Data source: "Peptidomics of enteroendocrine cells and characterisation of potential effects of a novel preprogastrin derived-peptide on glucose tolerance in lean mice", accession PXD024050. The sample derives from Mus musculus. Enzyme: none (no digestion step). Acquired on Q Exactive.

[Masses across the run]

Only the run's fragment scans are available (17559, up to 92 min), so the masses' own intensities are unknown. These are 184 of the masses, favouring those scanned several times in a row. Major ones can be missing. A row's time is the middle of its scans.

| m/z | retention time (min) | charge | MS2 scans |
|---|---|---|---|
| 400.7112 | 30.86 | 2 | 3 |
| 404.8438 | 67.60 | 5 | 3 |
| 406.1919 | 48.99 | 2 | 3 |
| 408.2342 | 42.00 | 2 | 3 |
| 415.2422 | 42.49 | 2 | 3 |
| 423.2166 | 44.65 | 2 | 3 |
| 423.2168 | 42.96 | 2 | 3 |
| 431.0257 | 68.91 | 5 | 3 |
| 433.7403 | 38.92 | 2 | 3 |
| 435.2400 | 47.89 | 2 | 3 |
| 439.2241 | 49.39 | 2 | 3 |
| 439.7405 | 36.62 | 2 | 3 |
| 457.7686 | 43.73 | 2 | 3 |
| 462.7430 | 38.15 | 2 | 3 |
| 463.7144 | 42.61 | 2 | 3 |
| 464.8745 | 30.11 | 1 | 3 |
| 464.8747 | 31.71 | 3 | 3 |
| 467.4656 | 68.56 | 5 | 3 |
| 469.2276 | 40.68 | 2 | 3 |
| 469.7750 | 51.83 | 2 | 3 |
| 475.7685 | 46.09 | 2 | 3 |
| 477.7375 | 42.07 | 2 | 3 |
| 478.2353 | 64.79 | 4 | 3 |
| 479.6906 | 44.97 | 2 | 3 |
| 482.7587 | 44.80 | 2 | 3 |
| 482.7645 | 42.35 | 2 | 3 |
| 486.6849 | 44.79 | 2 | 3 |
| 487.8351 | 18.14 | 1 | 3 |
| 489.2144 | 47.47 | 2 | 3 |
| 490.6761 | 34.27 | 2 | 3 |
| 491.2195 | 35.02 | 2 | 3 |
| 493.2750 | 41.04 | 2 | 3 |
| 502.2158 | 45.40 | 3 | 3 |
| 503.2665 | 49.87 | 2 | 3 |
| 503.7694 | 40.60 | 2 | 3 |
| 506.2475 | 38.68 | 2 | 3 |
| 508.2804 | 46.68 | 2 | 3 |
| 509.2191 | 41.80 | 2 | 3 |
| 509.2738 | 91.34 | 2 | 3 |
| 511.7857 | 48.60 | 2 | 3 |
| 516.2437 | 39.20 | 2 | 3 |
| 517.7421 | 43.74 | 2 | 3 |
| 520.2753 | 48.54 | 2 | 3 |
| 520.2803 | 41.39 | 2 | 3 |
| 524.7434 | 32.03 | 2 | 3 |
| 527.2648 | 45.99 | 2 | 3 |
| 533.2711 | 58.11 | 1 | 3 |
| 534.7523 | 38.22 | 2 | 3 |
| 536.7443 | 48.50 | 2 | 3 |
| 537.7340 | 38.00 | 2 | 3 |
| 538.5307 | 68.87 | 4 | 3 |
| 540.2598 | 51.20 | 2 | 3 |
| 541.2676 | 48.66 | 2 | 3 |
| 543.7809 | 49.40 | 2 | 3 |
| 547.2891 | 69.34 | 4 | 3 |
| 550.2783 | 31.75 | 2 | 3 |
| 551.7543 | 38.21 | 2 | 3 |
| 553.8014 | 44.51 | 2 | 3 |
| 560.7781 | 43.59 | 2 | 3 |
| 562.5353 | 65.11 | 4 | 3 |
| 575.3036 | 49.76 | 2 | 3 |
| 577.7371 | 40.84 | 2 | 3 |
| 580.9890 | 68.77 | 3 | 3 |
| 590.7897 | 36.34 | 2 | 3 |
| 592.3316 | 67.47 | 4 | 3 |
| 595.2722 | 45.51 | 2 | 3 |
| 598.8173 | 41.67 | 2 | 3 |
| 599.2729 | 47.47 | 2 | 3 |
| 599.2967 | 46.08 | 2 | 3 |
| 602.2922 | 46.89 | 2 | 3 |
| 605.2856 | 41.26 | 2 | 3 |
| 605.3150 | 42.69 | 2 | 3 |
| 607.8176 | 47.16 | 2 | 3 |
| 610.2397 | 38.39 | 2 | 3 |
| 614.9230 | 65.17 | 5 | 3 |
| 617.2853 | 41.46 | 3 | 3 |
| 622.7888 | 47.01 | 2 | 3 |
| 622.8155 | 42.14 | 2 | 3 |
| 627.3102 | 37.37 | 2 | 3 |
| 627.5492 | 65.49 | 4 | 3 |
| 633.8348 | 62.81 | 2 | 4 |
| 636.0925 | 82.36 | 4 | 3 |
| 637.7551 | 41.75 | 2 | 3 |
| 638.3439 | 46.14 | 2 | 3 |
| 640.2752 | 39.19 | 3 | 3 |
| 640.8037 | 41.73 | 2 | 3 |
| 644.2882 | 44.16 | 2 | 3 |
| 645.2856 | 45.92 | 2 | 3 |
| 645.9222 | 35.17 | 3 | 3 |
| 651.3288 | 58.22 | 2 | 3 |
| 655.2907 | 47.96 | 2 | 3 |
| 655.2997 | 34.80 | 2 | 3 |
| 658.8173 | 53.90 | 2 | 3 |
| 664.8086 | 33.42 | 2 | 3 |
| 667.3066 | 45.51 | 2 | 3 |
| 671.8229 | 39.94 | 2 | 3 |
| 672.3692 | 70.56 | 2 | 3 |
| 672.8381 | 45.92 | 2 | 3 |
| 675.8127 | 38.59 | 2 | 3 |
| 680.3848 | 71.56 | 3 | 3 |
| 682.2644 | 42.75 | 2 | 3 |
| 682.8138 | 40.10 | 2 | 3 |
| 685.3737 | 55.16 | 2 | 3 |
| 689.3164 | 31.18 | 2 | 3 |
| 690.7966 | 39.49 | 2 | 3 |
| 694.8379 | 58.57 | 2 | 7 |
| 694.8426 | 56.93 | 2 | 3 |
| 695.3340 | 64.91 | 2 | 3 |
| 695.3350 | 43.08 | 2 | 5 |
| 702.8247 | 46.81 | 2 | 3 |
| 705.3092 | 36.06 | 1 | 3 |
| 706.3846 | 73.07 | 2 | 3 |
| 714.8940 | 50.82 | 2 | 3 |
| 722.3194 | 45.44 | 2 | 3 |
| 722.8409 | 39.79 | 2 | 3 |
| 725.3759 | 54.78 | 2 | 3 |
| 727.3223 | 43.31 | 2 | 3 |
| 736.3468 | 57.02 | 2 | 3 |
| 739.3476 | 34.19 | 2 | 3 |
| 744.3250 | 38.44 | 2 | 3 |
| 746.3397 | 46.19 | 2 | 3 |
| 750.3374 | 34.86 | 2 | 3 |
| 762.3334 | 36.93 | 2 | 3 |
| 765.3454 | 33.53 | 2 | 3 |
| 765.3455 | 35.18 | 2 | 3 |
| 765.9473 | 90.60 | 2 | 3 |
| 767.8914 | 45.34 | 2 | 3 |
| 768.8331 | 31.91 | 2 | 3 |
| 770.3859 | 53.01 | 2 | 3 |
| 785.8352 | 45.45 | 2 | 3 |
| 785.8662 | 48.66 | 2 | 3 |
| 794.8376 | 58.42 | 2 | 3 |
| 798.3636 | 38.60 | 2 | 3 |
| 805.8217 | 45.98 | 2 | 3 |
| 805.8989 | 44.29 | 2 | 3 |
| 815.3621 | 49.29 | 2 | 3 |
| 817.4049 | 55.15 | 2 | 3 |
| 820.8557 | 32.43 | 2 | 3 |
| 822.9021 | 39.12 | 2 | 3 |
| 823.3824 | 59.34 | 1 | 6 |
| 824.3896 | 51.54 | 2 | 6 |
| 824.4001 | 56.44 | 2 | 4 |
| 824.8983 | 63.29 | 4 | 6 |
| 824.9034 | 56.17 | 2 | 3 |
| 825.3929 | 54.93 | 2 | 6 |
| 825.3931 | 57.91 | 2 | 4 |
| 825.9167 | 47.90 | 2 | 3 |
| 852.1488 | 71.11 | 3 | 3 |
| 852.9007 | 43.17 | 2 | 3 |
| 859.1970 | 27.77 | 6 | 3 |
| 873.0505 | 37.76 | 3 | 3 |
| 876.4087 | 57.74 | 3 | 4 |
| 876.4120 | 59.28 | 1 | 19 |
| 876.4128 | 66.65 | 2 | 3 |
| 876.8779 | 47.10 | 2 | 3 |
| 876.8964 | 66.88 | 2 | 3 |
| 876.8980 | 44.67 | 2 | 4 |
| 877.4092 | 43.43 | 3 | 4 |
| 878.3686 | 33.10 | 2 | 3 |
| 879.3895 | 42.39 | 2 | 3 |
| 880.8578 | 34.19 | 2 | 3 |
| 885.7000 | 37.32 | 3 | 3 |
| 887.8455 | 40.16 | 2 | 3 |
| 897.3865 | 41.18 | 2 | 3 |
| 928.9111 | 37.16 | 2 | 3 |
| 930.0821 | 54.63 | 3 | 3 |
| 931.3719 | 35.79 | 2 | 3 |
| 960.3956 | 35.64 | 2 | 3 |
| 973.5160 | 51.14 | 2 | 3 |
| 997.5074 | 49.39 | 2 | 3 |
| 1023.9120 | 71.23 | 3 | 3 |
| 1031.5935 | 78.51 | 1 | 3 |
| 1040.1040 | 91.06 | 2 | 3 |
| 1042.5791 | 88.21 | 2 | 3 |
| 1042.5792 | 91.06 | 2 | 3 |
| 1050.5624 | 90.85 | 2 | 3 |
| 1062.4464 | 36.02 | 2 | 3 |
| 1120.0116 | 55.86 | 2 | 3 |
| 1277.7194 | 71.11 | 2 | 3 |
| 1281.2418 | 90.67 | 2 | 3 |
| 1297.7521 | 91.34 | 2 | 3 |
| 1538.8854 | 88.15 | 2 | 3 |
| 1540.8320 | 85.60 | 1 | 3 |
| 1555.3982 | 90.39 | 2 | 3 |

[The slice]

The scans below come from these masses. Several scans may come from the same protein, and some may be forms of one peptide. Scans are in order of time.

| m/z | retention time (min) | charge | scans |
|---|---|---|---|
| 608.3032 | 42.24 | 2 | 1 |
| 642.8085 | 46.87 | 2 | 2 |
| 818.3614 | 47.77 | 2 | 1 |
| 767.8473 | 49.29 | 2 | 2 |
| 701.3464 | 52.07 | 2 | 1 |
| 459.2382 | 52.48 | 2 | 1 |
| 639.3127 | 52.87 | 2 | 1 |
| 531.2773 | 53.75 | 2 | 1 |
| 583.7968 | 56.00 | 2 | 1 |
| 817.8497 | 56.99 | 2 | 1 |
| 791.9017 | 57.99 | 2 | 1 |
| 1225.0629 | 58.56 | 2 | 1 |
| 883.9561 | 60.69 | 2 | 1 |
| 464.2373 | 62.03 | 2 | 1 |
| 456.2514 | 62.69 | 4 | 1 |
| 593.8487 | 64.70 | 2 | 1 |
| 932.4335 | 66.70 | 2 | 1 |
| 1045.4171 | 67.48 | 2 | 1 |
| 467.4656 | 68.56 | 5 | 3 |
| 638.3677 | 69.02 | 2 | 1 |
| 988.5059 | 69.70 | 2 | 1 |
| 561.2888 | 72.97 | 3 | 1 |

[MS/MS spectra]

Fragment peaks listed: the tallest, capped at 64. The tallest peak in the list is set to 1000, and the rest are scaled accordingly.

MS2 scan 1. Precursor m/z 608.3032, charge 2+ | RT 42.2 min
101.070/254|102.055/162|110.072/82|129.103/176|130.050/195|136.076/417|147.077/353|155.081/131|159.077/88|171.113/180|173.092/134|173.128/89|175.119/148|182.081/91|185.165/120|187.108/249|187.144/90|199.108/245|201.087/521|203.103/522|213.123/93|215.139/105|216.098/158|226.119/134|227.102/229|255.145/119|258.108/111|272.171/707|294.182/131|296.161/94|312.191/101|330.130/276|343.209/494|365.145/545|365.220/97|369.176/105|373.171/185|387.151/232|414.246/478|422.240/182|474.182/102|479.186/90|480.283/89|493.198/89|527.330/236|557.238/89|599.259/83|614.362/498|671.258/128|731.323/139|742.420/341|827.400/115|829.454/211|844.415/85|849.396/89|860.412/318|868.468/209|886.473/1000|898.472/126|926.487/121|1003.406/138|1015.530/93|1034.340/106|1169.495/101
Annotated peaks: 101.070 Imm-Q; 102.055 a1+; 130.050 b1+; 173.092 a2+; 175.119 y1+; 201.087 b2+; 216.098 int(SQ); 255.145 y2-NH3+; 258.108 int(AEG); 272.171 y2+; 330.130 b3+; 343.209 y3+; 387.151 b4+; 414.246 y4+; 474.182 b5+; 527.330 y5+; 614.362 y6+; 671.258 b7-H2O+; 742.420 y7+; 829.454 y8+; 868.468 y9-H2O+; 886.473 y9+
Putative IDs:
- [Acetyl]-SAEGSQSLAAPR: 0.99

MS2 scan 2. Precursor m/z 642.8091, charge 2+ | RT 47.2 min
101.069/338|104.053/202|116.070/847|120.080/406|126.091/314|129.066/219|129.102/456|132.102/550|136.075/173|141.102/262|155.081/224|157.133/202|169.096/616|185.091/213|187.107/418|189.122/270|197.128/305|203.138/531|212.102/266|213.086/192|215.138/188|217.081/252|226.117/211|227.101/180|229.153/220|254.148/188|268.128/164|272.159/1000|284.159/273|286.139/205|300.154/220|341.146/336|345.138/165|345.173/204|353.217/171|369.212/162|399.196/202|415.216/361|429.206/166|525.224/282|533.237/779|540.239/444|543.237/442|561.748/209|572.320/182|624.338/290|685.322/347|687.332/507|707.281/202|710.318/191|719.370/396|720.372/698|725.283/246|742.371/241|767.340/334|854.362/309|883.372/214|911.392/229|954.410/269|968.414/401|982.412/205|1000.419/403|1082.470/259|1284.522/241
Annotated peaks: 101.069 Imm-Q; 129.066 b2+; 132.102 y1+; 203.138 y2+; 345.138 b4+; 525.224 b6-H2O+; 543.237 b6+; 742.371 y8+; 883.372 b10+; 954.410 b11+; 1082.470 b12+
Putative IDs:
- AGESPTPAGDAQAI: 0.99

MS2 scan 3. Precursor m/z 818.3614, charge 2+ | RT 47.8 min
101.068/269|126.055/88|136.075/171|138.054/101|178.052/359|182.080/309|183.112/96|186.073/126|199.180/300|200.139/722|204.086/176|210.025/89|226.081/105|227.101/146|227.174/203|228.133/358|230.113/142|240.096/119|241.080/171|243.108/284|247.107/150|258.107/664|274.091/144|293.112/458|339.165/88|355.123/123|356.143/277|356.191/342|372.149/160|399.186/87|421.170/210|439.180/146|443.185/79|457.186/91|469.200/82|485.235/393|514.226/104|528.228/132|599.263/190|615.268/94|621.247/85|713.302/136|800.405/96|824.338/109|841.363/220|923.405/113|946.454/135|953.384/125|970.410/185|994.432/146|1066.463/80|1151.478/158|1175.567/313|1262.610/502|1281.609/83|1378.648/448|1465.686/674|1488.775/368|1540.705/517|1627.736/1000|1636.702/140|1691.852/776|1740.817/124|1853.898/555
Annotated peaks: 136.075 Imm-Y; 182.080 y1+; 200.139 a2+; 228.133 b2+; 293.112 y2-H2O+; 339.165 b3-NH3+; 356.143 int(EPE); 356.191 b3+; 372.149 int(NQE); 421.170 y3-H2O+; 439.180 y3+; 443.185 int(ANQE); 485.235 b4+; 528.228 int(PEETA); 599.263 int(PEETAA); 923.405 b8-H2O+; 1066.463 b10-NH3+; 1151.478 y10+
Putative IDs:
- NIQEPEETAANQEY: 0.90

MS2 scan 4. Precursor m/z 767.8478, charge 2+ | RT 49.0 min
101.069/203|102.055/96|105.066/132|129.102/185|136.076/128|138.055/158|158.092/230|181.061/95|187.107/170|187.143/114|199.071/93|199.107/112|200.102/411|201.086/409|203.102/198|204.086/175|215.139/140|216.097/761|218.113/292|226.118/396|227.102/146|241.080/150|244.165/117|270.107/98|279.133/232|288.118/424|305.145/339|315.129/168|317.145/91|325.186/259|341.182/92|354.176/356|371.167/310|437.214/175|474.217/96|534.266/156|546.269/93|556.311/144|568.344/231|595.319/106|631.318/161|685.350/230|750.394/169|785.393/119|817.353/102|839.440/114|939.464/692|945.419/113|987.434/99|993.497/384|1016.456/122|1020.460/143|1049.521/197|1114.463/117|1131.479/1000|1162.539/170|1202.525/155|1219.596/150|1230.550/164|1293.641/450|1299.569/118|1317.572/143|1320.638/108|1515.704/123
Annotated peaks: 101.069 Imm-Q; 102.055 Imm-E; 158.092 a2+; 200.102 y2-H2O+; 201.086 y2-NH3+; 218.113 y2+; 288.118 y3-NH3+; 305.145 y3+; 315.129 b3+; 556.311 b5+; 685.350 b6+; 1016.456 b9+; 1114.463 b10-NH3+; 1131.479 b10+; 1230.550 b11+; 1299.569 b12-H2O+; 1317.572 b12+
Putative IDs:
- NAEKLESEDDVSQA: 0.99

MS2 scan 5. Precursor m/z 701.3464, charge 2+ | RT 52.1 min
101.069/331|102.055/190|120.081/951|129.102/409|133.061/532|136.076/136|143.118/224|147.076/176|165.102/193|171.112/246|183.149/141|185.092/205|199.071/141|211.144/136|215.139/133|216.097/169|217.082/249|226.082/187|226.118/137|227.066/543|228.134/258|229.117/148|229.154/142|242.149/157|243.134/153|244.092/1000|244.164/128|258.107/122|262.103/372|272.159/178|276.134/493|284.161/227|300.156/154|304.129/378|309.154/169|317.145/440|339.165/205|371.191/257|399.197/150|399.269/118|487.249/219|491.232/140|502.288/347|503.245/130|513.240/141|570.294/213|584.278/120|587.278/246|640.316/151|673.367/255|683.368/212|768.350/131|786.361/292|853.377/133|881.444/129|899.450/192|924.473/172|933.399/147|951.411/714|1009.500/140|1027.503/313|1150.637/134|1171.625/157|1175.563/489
Annotated peaks: 101.069 Imm-Q; 102.055 Imm-E; 133.061 y1+; 242.149 int(IAG); 244.092 y2-H2O+; 262.103 y2+; 300.156 int(GIE); 371.191 int(EIAG); 503.245 y5+; 768.350 b7-H2O+; 786.361 b7+; 899.450 b8+; 1009.500 b10-H2O+; 1027.503 b10+
Putative IDs:
- LAQQESEIAGIEN: 0.99

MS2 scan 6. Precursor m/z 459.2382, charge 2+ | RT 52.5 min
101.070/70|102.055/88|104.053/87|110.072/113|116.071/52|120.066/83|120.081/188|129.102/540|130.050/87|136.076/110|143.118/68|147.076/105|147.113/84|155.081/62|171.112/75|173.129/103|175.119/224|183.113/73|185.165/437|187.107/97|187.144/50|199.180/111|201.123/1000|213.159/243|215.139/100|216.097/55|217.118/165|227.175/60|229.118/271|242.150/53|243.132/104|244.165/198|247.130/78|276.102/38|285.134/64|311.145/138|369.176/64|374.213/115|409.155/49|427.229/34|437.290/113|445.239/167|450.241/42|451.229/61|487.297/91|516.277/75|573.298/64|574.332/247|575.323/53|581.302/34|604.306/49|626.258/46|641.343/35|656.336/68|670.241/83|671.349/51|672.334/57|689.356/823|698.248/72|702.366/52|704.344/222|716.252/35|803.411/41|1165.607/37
Annotated peaks: 101.070 Imm-Q; 175.119 y1+; 201.123 a2+; 229.118 b2+; 374.213 y3+; 487.297 y4+; 574.332 y5+; 671.349 y6-H2O+; 672.334 y6-NH3+; 689.356 y6+
Putative IDs:
- DIDSLAQR: 0.95

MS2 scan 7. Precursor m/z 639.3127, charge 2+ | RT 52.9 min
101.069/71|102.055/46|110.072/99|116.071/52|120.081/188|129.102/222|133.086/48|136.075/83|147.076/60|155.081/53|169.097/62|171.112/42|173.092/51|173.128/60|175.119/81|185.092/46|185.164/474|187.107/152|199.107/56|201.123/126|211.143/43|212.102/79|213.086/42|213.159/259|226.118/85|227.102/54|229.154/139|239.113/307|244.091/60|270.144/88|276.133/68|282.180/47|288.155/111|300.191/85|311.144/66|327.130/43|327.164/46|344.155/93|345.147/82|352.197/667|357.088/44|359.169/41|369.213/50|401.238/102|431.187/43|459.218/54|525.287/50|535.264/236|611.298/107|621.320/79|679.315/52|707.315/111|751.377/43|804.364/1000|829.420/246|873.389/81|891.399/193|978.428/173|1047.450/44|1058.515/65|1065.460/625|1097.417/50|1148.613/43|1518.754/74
Annotated peaks: 155.081 int(PG); 173.128 int(LS-CO); 175.119 y1+; 185.092 int(SP); 185.164 a2+; 201.123 int(LS); 213.159 b2+; 270.144 int(LSS-H2O); 282.180 b3-H2O+; 288.155 int(LSS); 300.191 b3+; 369.213 b4-H2O+; 535.264 y4+; 707.315 y6+; 804.364 y7+; 873.389 y8-H2O+; 891.399 y8+; 978.428 y9+; 1047.450 y10-H2O+; 1065.460 y10+
Putative IDs:
- VLSSSPGDSC[Carbamidomethyl]LR: 0.99

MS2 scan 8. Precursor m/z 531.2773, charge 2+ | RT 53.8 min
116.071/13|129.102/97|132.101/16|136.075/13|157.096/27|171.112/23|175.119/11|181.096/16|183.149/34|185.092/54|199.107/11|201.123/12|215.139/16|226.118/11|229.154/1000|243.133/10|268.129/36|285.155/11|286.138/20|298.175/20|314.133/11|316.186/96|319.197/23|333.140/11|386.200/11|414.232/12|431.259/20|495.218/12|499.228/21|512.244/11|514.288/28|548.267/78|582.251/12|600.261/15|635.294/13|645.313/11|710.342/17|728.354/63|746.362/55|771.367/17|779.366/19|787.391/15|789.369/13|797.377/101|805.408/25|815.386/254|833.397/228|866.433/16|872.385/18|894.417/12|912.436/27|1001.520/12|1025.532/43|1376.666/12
Annotated peaks: 132.101 y1+; 157.096 int(SP-CO); 185.092 int(SP); 199.107 b2-NH3+; 229.154 y2+; 285.155 b3-H2O+; 286.138 b3-NH3+; 298.175 y3-H2O+; 316.186 y3+; 333.140 int(SSTG); 386.200 b4-H2O+; 514.288 y5+; 548.267 b6+; 645.313 b7+; 728.354 b8-H2O+; 746.362 b8+; 815.386 b9-H2O+; 833.397 b9+; 912.436 b10-H2O+
Putative IDs:
- KSSTGSPTSPI: 0.99

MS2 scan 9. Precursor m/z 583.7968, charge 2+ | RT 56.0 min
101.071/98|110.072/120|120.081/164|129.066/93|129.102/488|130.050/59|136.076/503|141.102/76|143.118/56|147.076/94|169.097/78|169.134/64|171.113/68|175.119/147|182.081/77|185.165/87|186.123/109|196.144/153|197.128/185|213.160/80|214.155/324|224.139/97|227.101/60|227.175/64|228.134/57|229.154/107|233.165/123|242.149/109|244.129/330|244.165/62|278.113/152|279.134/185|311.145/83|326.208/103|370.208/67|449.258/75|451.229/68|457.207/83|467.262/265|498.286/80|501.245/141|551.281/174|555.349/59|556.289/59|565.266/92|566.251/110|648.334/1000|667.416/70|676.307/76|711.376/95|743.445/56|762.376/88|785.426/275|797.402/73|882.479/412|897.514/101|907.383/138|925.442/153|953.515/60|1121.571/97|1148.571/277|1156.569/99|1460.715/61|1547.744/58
Annotated peaks: 101.071 a1+; 136.076 Imm-Y; 182.081 y1+; 214.155 a2+; 224.139 b2-H2O+; 242.149 b2+; 370.208 int(PSGK); 467.262 int(PPSGK); 501.245 b4-H2O+; 551.281 y5+; 648.334 y6+; 762.376 y7+; 925.442 y8+
Putative IDs:
- QIYNPPSGKY: 0.99

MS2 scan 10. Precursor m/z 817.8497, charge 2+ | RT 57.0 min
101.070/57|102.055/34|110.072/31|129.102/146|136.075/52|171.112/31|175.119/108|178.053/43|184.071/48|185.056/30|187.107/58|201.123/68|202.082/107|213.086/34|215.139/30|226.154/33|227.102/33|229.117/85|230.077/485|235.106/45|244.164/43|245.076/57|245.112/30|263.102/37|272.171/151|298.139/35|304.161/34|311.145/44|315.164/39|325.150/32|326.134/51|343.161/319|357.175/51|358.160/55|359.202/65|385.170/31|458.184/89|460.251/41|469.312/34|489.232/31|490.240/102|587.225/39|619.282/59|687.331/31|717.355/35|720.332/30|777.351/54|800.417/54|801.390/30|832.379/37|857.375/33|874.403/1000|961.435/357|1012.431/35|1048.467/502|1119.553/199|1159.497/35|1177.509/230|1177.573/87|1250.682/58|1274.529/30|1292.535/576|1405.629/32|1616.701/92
Annotated peaks: 102.055 Imm-E; 175.119 y1+; 201.123 int(DI-CO); 202.082 a2+; 229.117 int(DI); 230.077 b2+; 245.076 int(DE); 304.161 y2+; 315.164 a3+; 325.150 b3-H2O+; 326.134 b3-NH3+; 343.161 b3+; 358.160 int(IDE); 385.170 int(PGTE); 458.184 b4+; 490.240 y3+; 587.225 b5+; 619.282 y4+; 720.332 y5+; 777.351 y6+; 857.375 y7-NH3+; 874.403 y7+; 961.435 y8+; 1048.467 y9+; 1159.497 y10-H2O+; 1177.509 y10+; 1274.529 y11-H2O+; 1292.535 y11+; 1405.629 y12+
Putative IDs:
- NDIDESSPGTEWER: 0.99

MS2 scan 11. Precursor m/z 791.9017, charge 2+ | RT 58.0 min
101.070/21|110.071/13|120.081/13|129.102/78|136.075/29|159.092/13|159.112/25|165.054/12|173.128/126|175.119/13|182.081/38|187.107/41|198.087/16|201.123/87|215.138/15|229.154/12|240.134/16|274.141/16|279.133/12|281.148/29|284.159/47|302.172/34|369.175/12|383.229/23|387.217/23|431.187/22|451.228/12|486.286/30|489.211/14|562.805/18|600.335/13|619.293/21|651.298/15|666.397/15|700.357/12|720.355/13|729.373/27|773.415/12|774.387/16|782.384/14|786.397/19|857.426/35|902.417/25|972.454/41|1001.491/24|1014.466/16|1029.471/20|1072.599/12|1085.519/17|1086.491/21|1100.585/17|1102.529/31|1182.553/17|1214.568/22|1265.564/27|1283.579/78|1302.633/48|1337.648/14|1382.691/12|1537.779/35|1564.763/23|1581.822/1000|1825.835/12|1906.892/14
Annotated peaks: 101.070 Imm-Q; 136.075 Imm-Y; 173.128 a2+; 182.081 y1+; 201.123 b2+; 281.148 y2+; 284.159 b3-H2O+; 302.172 b3+; 383.229 b4-H2O+; 1072.599 a10+; 1100.585 b10+; 1182.553 y10+; 1302.633 b12+; 1382.691 y12+
Putative IDs:
- TVTVNTEQKVSDVY: 0.90

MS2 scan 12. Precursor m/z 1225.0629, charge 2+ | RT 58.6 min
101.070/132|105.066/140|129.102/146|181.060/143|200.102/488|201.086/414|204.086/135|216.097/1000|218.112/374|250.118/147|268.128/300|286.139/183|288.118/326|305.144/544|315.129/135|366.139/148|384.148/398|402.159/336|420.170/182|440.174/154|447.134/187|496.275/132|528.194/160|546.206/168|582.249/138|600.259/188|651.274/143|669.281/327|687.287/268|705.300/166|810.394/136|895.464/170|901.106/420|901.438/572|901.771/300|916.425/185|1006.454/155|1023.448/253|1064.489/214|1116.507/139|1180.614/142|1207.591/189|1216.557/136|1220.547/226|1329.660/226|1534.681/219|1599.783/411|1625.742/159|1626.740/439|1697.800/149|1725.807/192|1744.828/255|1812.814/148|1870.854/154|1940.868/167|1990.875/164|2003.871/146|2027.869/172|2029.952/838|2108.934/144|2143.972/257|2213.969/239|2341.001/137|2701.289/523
Compared with scan 4, this peptide measures about 914.43 Da heavier. The peaks in common include scan 4's y2+ and y3+. Shifted by that mass: that scan's b6+ to 1599.783 (b16+ here).
Annotated peaks: 101.070 Imm-Q; 200.102 y2-H2O+; 201.086 y2-NH3+; 218.112 y2+; 268.128 int(SPT-H2O); 286.139 int(SPT); 288.118 y3-NH3+; 305.144 y3+; 315.129 b4-H2O+; 402.159 b5-H2O+; 420.170 b5+; 447.134 int(SEDD); 496.275 int(PTSPI); 600.259 b7-H2O+; 687.287 b8-H2O+; 705.300 b8+; 916.425 y17++; 1023.448 b20++; 1064.489 b21-NH3++; 1116.507 b22++; 1216.557 p-NH3++; 1220.547 y11+; 1534.681 y14+; 1599.783 b16+; 1744.828 y16+; 2029.952 y19+; 2213.969 b22-H2O+
Putative IDs:
- SSTGSPTSPINAEKLESEDDVSQA: 0.90

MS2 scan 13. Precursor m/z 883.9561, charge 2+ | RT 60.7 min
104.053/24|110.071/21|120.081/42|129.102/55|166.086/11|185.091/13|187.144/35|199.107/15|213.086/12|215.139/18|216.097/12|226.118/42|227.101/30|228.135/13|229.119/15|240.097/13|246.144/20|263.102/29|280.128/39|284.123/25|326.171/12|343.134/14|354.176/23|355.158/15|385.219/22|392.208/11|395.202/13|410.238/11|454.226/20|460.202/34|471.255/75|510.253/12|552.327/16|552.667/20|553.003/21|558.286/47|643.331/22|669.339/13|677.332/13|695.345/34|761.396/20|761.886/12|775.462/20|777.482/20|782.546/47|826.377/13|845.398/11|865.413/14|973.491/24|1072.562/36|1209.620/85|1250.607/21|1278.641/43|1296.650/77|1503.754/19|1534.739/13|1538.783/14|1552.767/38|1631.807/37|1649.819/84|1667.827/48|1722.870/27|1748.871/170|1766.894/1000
Annotated peaks: 110.071 Imm-H; 187.144 a2+; 215.139 b2+; 228.135 y2-H2O+; 229.119 y2-NH3+; 246.144 y2+; 354.176 int(PQQ); 454.226 y4-NH3+; 471.255 y4+; 558.286 y5+; 677.332 y6-H2O+; 695.345 y6+; 845.398 b7+; 973.491 b8+; 1072.562 b9+; 1209.620 b10+; 1278.641 b11-H2O+; 1296.650 b11+; 1503.754 b13-H2O+; 1552.767 y13+; 1631.807 b14-H2O+; 1649.819 b14+; 1766.894 p+
Putative IDs:
- TISEEERKVHSPQQV: 0.99

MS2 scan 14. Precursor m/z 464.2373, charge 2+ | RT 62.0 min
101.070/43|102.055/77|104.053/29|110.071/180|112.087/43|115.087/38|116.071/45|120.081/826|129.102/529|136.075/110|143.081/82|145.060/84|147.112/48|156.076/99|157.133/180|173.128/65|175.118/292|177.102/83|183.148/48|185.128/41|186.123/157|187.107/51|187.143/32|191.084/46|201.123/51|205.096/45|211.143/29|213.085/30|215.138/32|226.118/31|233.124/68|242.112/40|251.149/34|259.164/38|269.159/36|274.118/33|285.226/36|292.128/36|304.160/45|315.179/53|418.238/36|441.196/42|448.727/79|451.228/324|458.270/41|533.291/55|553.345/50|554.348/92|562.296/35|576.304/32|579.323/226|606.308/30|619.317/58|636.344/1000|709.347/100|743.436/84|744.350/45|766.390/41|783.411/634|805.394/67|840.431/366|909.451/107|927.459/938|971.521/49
Annotated peaks: 102.055 Imm-E; 112.087 Imm-R-NH3; 120.081 Imm-F; 145.060 b2+; 175.118 y1+; 177.102 int(GF-CO); 186.123 int(GK); 205.096 int(GF); 274.118 b3-H2O+; 292.128 b3+; 304.160 y2+; 451.228 y3+; 562.296 y4-NH3+; 579.323 y4+; 619.317 y5-NH3+; 636.344 y5+; 766.390 y6-NH3+; 783.411 y6+; 840.431 y7+; 927.459 p+
Putative IDs:
- SGFGKFER: 0.99

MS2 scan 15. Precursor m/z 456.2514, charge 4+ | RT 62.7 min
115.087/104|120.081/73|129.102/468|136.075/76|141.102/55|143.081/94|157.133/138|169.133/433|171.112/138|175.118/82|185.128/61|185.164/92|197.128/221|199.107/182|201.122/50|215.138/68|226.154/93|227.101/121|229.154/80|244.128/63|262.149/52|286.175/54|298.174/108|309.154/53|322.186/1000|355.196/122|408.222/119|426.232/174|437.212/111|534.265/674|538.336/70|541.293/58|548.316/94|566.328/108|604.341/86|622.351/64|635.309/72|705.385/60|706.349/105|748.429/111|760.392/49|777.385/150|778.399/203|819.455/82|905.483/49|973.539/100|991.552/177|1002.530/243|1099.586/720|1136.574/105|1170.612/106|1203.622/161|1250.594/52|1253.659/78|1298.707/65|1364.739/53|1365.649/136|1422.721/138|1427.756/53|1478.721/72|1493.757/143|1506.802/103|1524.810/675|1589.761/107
Annotated peaks: 115.087 int(AA-CO); 120.081 Imm-F; 143.081 int(AA); 169.133 int(PV-CO); 171.112 a2+; 175.118 y1+; 197.128 int(PV); 199.107 b2+; 226.154 int(PK); 227.101 int(PE); 244.128 int(AAT); 298.174 b3+; 309.154 y5-H2O++; 322.186 y2+; 355.196 int(PEK); 426.232 int(PEKA); 437.212 y3+; 534.265 y4+; 541.293 y10-H2O++; 566.328 int(PPKAAT); 622.351 int(PVPEKA); 635.309 y5+; 705.385 b7-H2O+; 706.349 y6+; 777.385 y7+; 905.483 y8+; 1002.530 y9+; 1099.586 y10+; 1170.612 y11+; 1298.707 y12+; 1427.756 y13+; 1506.802 y14-H2O+; 1524.810 y14+
Putative IDs:
- TPVPEKAPPKAATPDFR: 0.99

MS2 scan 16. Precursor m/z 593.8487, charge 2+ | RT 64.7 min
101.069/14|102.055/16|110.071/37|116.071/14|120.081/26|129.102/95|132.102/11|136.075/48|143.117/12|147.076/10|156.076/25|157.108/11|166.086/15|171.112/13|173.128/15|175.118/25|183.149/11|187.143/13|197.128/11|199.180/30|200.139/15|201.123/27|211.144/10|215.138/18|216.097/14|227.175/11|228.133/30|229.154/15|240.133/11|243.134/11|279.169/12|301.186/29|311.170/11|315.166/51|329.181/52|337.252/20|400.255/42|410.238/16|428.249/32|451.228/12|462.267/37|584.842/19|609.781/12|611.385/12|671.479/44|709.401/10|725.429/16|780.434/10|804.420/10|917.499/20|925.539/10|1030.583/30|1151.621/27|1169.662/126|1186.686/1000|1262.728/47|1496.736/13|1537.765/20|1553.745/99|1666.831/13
Annotated peaks: 102.055 Imm-E; 157.108 y1-H2O+; 175.118 y1+; 462.267 y4+; 584.842 p-H2O++; 611.385 b5+; 725.429 b6+; 804.420 y7+; 917.499 y8+; 925.539 b8+; 1030.583 y9+; 1186.686 p+
Putative IDs:
- RLIVENLSSR: 0.90

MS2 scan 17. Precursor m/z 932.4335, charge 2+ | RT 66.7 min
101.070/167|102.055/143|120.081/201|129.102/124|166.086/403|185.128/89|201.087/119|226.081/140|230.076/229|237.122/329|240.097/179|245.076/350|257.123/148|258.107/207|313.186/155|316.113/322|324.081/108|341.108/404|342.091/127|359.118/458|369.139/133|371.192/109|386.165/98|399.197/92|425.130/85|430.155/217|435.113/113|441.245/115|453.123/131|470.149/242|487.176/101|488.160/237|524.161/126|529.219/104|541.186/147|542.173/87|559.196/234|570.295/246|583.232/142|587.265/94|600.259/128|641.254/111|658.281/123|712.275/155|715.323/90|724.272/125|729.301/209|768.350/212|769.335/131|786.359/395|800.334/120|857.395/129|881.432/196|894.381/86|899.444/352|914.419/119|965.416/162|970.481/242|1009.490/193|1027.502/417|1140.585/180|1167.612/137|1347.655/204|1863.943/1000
Relative to scan 5, the neutral mass is about 462.17 Da heavier. The peaks in common include scan 5's b7+, b8+ and b10+. Moved by the same mass: scan 5's y2+ to 724.272 (y6+ here), y5+ to 965.416 (y9+ here).
Annotated peaks: 101.070 Imm-Q; 102.055 Imm-E; 120.081 Imm-F; 166.086 y1+; 185.128 b2+; 237.122 y2+; 313.186 b3+; 316.113 int(DEA); 341.108 int(END-H2O); 359.118 int(END); 371.192 int(EIAG); 386.165 int(QQE); 430.155 int(NDEA); 441.245 b4+; 488.160 int(ENDE); 724.272 y6+; 768.350 b7-H2O+; 769.335 b7-NH3+; 786.359 b7+; 881.432 b8-H2O+; 894.381 y8+; 899.444 b8+; 965.416 y9+; 970.481 b9+; 1009.490 b10-H2O+; 1027.502 b10+; 1140.585 b11+
Putative IDs:
- LAQQESEIAGIENDEAF: 0.99

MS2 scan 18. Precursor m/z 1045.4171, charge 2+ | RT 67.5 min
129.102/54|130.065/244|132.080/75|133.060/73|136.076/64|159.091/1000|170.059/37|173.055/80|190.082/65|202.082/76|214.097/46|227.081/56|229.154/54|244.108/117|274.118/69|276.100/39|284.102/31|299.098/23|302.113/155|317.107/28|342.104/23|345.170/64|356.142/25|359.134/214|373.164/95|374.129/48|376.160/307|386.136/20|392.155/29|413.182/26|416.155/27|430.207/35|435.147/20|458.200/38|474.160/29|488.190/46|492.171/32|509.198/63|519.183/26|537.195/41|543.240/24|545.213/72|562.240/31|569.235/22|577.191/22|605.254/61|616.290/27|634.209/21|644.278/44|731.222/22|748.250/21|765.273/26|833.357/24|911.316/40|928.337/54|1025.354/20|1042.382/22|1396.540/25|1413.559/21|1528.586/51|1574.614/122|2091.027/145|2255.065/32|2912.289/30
Annotated peaks: 133.060 y1+; 136.076 Imm-Y; 159.091 Imm-W; 173.055 y2-NH3+; 190.082 y2+; 202.082 b2+; 244.108 int(WG); 274.118 int(DW-CO); 299.098 b3-H2O+; 302.113 int(DW); 317.107 b3+; 345.170 int(WW-CO); 359.134 y3-NH3+; 373.164 int(WW); 374.129 b4+; 376.160 y3+; 392.155 int(NYN); 458.200 int(GVDW); 488.190 int(DWW); 509.198 a5+; 519.183 b5-H2O+; 537.195 b5+; 545.213 y4-NH3+; 562.240 y4+; 577.191 b6-NH3+; 634.209 b7-NH3+; 748.250 b8-NH3+; 765.273 b8+; 833.357 y7+; 911.316 b9-NH3+; 928.337 b9+; 1025.354 b10-NH3+; 1042.382 b10+; 1396.540 b14-NH3+; 1413.559 b14+; 1528.586 b15+
Putative IDs:
- NSDGYGGNYNSQGVDWWGN: 0.99

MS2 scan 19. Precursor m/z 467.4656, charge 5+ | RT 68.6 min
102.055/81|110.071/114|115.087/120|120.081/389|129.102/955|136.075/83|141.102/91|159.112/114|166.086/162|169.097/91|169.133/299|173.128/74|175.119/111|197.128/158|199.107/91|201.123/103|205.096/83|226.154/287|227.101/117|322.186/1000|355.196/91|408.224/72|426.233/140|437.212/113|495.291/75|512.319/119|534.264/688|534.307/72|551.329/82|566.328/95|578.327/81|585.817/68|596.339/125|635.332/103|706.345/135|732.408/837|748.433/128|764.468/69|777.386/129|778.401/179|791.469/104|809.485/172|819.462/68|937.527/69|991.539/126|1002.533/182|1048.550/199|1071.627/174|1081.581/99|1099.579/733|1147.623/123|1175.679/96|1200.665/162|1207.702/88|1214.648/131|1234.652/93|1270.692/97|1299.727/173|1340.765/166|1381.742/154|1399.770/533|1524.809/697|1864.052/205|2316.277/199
Compared with scan 15, the neutral mass is about 511.32 Da heavier. Recurring here: scan 15's y2+, y3+, y4+, y6+, y7+, y9+, y10+ and y14+. Moved by the same mass: that scan's b3+ to 809.485 (b8+ here).
Annotated peaks: 102.055 Imm-E; 120.081 Imm-F; 169.097 b2-NH3+; 175.119 y1+; 322.186 y2+; 355.196 int(PEK); 426.233 int(PEKA); 437.212 y3+; 495.291 b5-NH3+; 512.319 b5+; 534.264 y4+; 566.328 int(PPKAAT); 585.817 y11++; 596.339 b6-NH3+; 706.345 y6+; 777.386 y7+; 791.469 b8-H2O+; 809.485 b8+; 1002.533 y9+; 1081.581 y10-H2O+; 1099.579 y10+; 1524.809 y14+
Putative IDs:
- KGTPKTPVPEKAPPKAATPDFR: 0.99

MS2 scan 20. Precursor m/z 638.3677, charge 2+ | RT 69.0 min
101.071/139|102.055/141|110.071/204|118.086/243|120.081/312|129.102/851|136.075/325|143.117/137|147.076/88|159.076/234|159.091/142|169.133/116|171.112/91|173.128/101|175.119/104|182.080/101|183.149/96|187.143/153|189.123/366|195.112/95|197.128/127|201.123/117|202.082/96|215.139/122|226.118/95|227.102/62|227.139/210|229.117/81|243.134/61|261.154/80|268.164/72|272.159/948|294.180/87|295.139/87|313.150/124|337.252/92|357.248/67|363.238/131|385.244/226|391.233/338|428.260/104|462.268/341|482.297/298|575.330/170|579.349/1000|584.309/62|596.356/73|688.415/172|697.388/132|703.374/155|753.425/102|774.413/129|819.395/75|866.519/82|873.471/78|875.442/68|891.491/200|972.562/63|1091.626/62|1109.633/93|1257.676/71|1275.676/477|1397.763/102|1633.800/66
Annotated peaks: 101.071 Imm-Q; 118.086 y1+; 159.076 b2+; 171.112 y2-H2O+; 189.123 y2+; 268.164 int(PVA); 272.159 b3+; 294.180 int(PPV); 295.139 int(PSQ-H2O); 313.150 int(PSQ); 357.248 a4+; 385.244 b4+; 391.233 int(PPPV); 462.268 int(PPPVA); 482.297 b5+; 579.349 y6+; 697.388 b7+; 891.491 b9+
Putative IDs:
- SALLPSQPPPVAV: 0.99

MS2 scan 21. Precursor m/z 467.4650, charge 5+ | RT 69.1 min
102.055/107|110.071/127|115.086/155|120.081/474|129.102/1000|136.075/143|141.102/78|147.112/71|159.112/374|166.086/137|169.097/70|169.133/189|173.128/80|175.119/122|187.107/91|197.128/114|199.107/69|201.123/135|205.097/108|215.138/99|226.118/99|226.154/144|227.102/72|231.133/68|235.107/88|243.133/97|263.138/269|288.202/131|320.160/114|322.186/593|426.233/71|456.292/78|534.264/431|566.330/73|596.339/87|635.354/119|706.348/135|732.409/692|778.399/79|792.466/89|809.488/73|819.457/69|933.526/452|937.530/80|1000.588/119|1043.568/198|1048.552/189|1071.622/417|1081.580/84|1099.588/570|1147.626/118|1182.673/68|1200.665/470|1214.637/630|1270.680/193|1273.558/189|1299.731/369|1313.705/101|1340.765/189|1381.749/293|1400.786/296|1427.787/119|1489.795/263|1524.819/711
Same precursor as scan 19. Shared peaks include that scan's b8+, y1+, y2+, y4+, y6+, y10+ and y14+.
Annotated peaks: 102.055 Imm-E; 120.081 Imm-F; 169.097 b2-NH3+; 175.119 y1+; 322.186 y2+; 426.233 int(PEKA); 534.264 y4+; 566.330 int(PPKAAT); 596.339 b6-NH3+; 706.348 y6+; 792.466 b8-NH3+; 809.488 b8+; 1081.580 y10-H2O+; 1099.588 y10+; 1524.819 y14+
Putative IDs:
- KGTPKTPVPEKAPPKAATPDFR: 0.90

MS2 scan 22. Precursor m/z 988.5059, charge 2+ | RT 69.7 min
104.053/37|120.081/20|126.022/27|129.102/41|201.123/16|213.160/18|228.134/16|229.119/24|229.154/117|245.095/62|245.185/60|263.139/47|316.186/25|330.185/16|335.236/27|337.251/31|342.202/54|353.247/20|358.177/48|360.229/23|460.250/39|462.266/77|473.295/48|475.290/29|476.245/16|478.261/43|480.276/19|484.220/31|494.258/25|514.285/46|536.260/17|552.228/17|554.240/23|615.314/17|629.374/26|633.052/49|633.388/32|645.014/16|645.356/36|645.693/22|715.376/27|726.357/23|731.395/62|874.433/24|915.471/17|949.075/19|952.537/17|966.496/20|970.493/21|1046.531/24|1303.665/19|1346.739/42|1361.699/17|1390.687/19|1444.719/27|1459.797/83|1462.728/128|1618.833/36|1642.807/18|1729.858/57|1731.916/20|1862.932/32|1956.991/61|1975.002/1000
Against scan 8, the neutral mass is about 914.46 Da heavier. Shared peaks include that scan's y2+, y3+ and y5+. Moved by the same mass: that scan's b6+ to 1462.728 (b15+ here).
Annotated peaks: 104.053 Imm-M; 229.154 y2+; 245.095 b2+; 316.186 y3+; 330.185 a3+; 358.177 b3+; 484.220 b5-H2O+; 514.285 y5+; 615.314 b6+; 874.433 b18++; 915.471 b9+; 1361.699 y14+; 1444.719 b15-H2O+; 1462.728 b15+; 1618.833 y17+; 1642.807 b17-H2O+; 1729.858 b18-H2O+; 1731.916 y18+
Putative IDs:
- [Acetyl]-AMISGLSGRKSSTGSPTSPI: 0.90

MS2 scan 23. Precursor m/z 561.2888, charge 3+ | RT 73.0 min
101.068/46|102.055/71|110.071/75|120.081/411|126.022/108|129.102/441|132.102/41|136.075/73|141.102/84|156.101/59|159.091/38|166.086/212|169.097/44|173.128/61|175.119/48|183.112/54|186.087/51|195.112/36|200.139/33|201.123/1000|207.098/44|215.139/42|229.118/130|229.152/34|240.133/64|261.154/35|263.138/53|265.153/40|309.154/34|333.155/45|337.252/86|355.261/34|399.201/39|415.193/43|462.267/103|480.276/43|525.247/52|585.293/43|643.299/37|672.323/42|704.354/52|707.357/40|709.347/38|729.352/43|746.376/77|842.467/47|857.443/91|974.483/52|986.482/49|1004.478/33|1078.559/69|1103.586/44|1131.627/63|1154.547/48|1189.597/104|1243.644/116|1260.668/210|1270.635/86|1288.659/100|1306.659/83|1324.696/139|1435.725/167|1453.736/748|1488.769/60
Annotated peaks: 102.055 Imm-E; 120.081 Imm-F; 166.086 y1+; 186.087 int(GQ); 201.123 a2+; 229.118 b2+; 265.153 y2+; 333.155 int(FGQ); 415.193 int(EER); 643.299 b5+; 709.347 b13++; 1324.696 y12+; 1435.725 y13-H2O+; 1453.736 y13+
Putative IDs:
- DIEERLGSGKFGQVF: 0.90

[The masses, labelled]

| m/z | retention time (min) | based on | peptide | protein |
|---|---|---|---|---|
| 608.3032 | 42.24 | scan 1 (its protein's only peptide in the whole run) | [Acetyl]-SAEGSQSLAAPR | Sntg2 (rests on one peptide) |
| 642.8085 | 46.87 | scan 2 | AGESPTPAGDAQAI | Mylk |
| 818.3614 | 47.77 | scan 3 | NIQEPEETAANQEY | a variant or close relative of Palld |
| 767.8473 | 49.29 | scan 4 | NAEKLESEDDVSQA | Mylk |
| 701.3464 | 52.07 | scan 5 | LAQQESEIAGIEN | Clta (or a close relative) |
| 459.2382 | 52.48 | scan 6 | DIDSLAQR | Lman1 |
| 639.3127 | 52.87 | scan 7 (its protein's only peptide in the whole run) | VLSSSPGDSC[Carbamidomethyl]LR | Pum1 (rests on one peptide) |
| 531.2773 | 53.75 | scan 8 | KSSTGSPTSPI | Mylk |
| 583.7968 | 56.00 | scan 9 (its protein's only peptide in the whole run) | QIYNPPSGKY | Api5 (rests on one peptide) |
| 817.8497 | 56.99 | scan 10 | NDIDESSPGTEWER | Clta |
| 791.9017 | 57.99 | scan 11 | TVTVNTEQKVSDVY | Mylk |
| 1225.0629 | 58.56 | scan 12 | SSTGSPTSPINAEKLESEDDVSQA | Mylk |
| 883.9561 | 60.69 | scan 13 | TISEEERKVHSPQQV | Mylk |
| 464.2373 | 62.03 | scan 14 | SGFGKFER | Ddx3x (or a close relative) |
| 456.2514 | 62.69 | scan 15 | TPVPEKAPPKAATPDFR | Mylk |
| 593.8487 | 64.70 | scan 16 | RLIVENLSSR | Srsf4 (or a close relative) |
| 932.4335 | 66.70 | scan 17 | LAQQESEIAGIENDEAF | Clta |
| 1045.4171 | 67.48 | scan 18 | NSDGYGGNYNSQGVDWWGN | Ddx3x |
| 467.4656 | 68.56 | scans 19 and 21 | KGTPKTPVPEKAPPKAATPDFR | Mylk |
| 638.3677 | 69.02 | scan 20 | SALLPSQPPPVAV | Palld |
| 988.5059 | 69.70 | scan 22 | [Acetyl]-AMISGLSGRKSSTGSPTSPI | Mylk |
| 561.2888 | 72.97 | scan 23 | DIEERLGSGKFGQVF | Mylk |

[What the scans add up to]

- Scans 2, 4, 8, 11, 12, 13, 15, 19, 21, 22 and 23: 10 peptides of Myosin light chain kinase, smooth muscle (Mylk, Q6PDN3). These scans cover residues 925-939, 948-969, 994-1007, 1473-1501 and 1784-1817 of its 1941 residues.
- Scans 3 and 20: 2 peptides of Palladin (Palld, Q9ET54) or of its close relatives.
- Scans 5, 10 and 17: 3 peptides of Clathrin light chain A (Clta, O08585). These scans cover residues 36-52 and 187-200 of its 235 residues. 1 of the peptides could also come from a close relative.
- Scans 14 and 18: 2 peptides of ATP-dependent RNA helicase DDX3X (Ddx3x, Q62167). These scans cover residues 114-121 and 644-662 of its 662 residues. 1 of the peptides could also come from a close relative.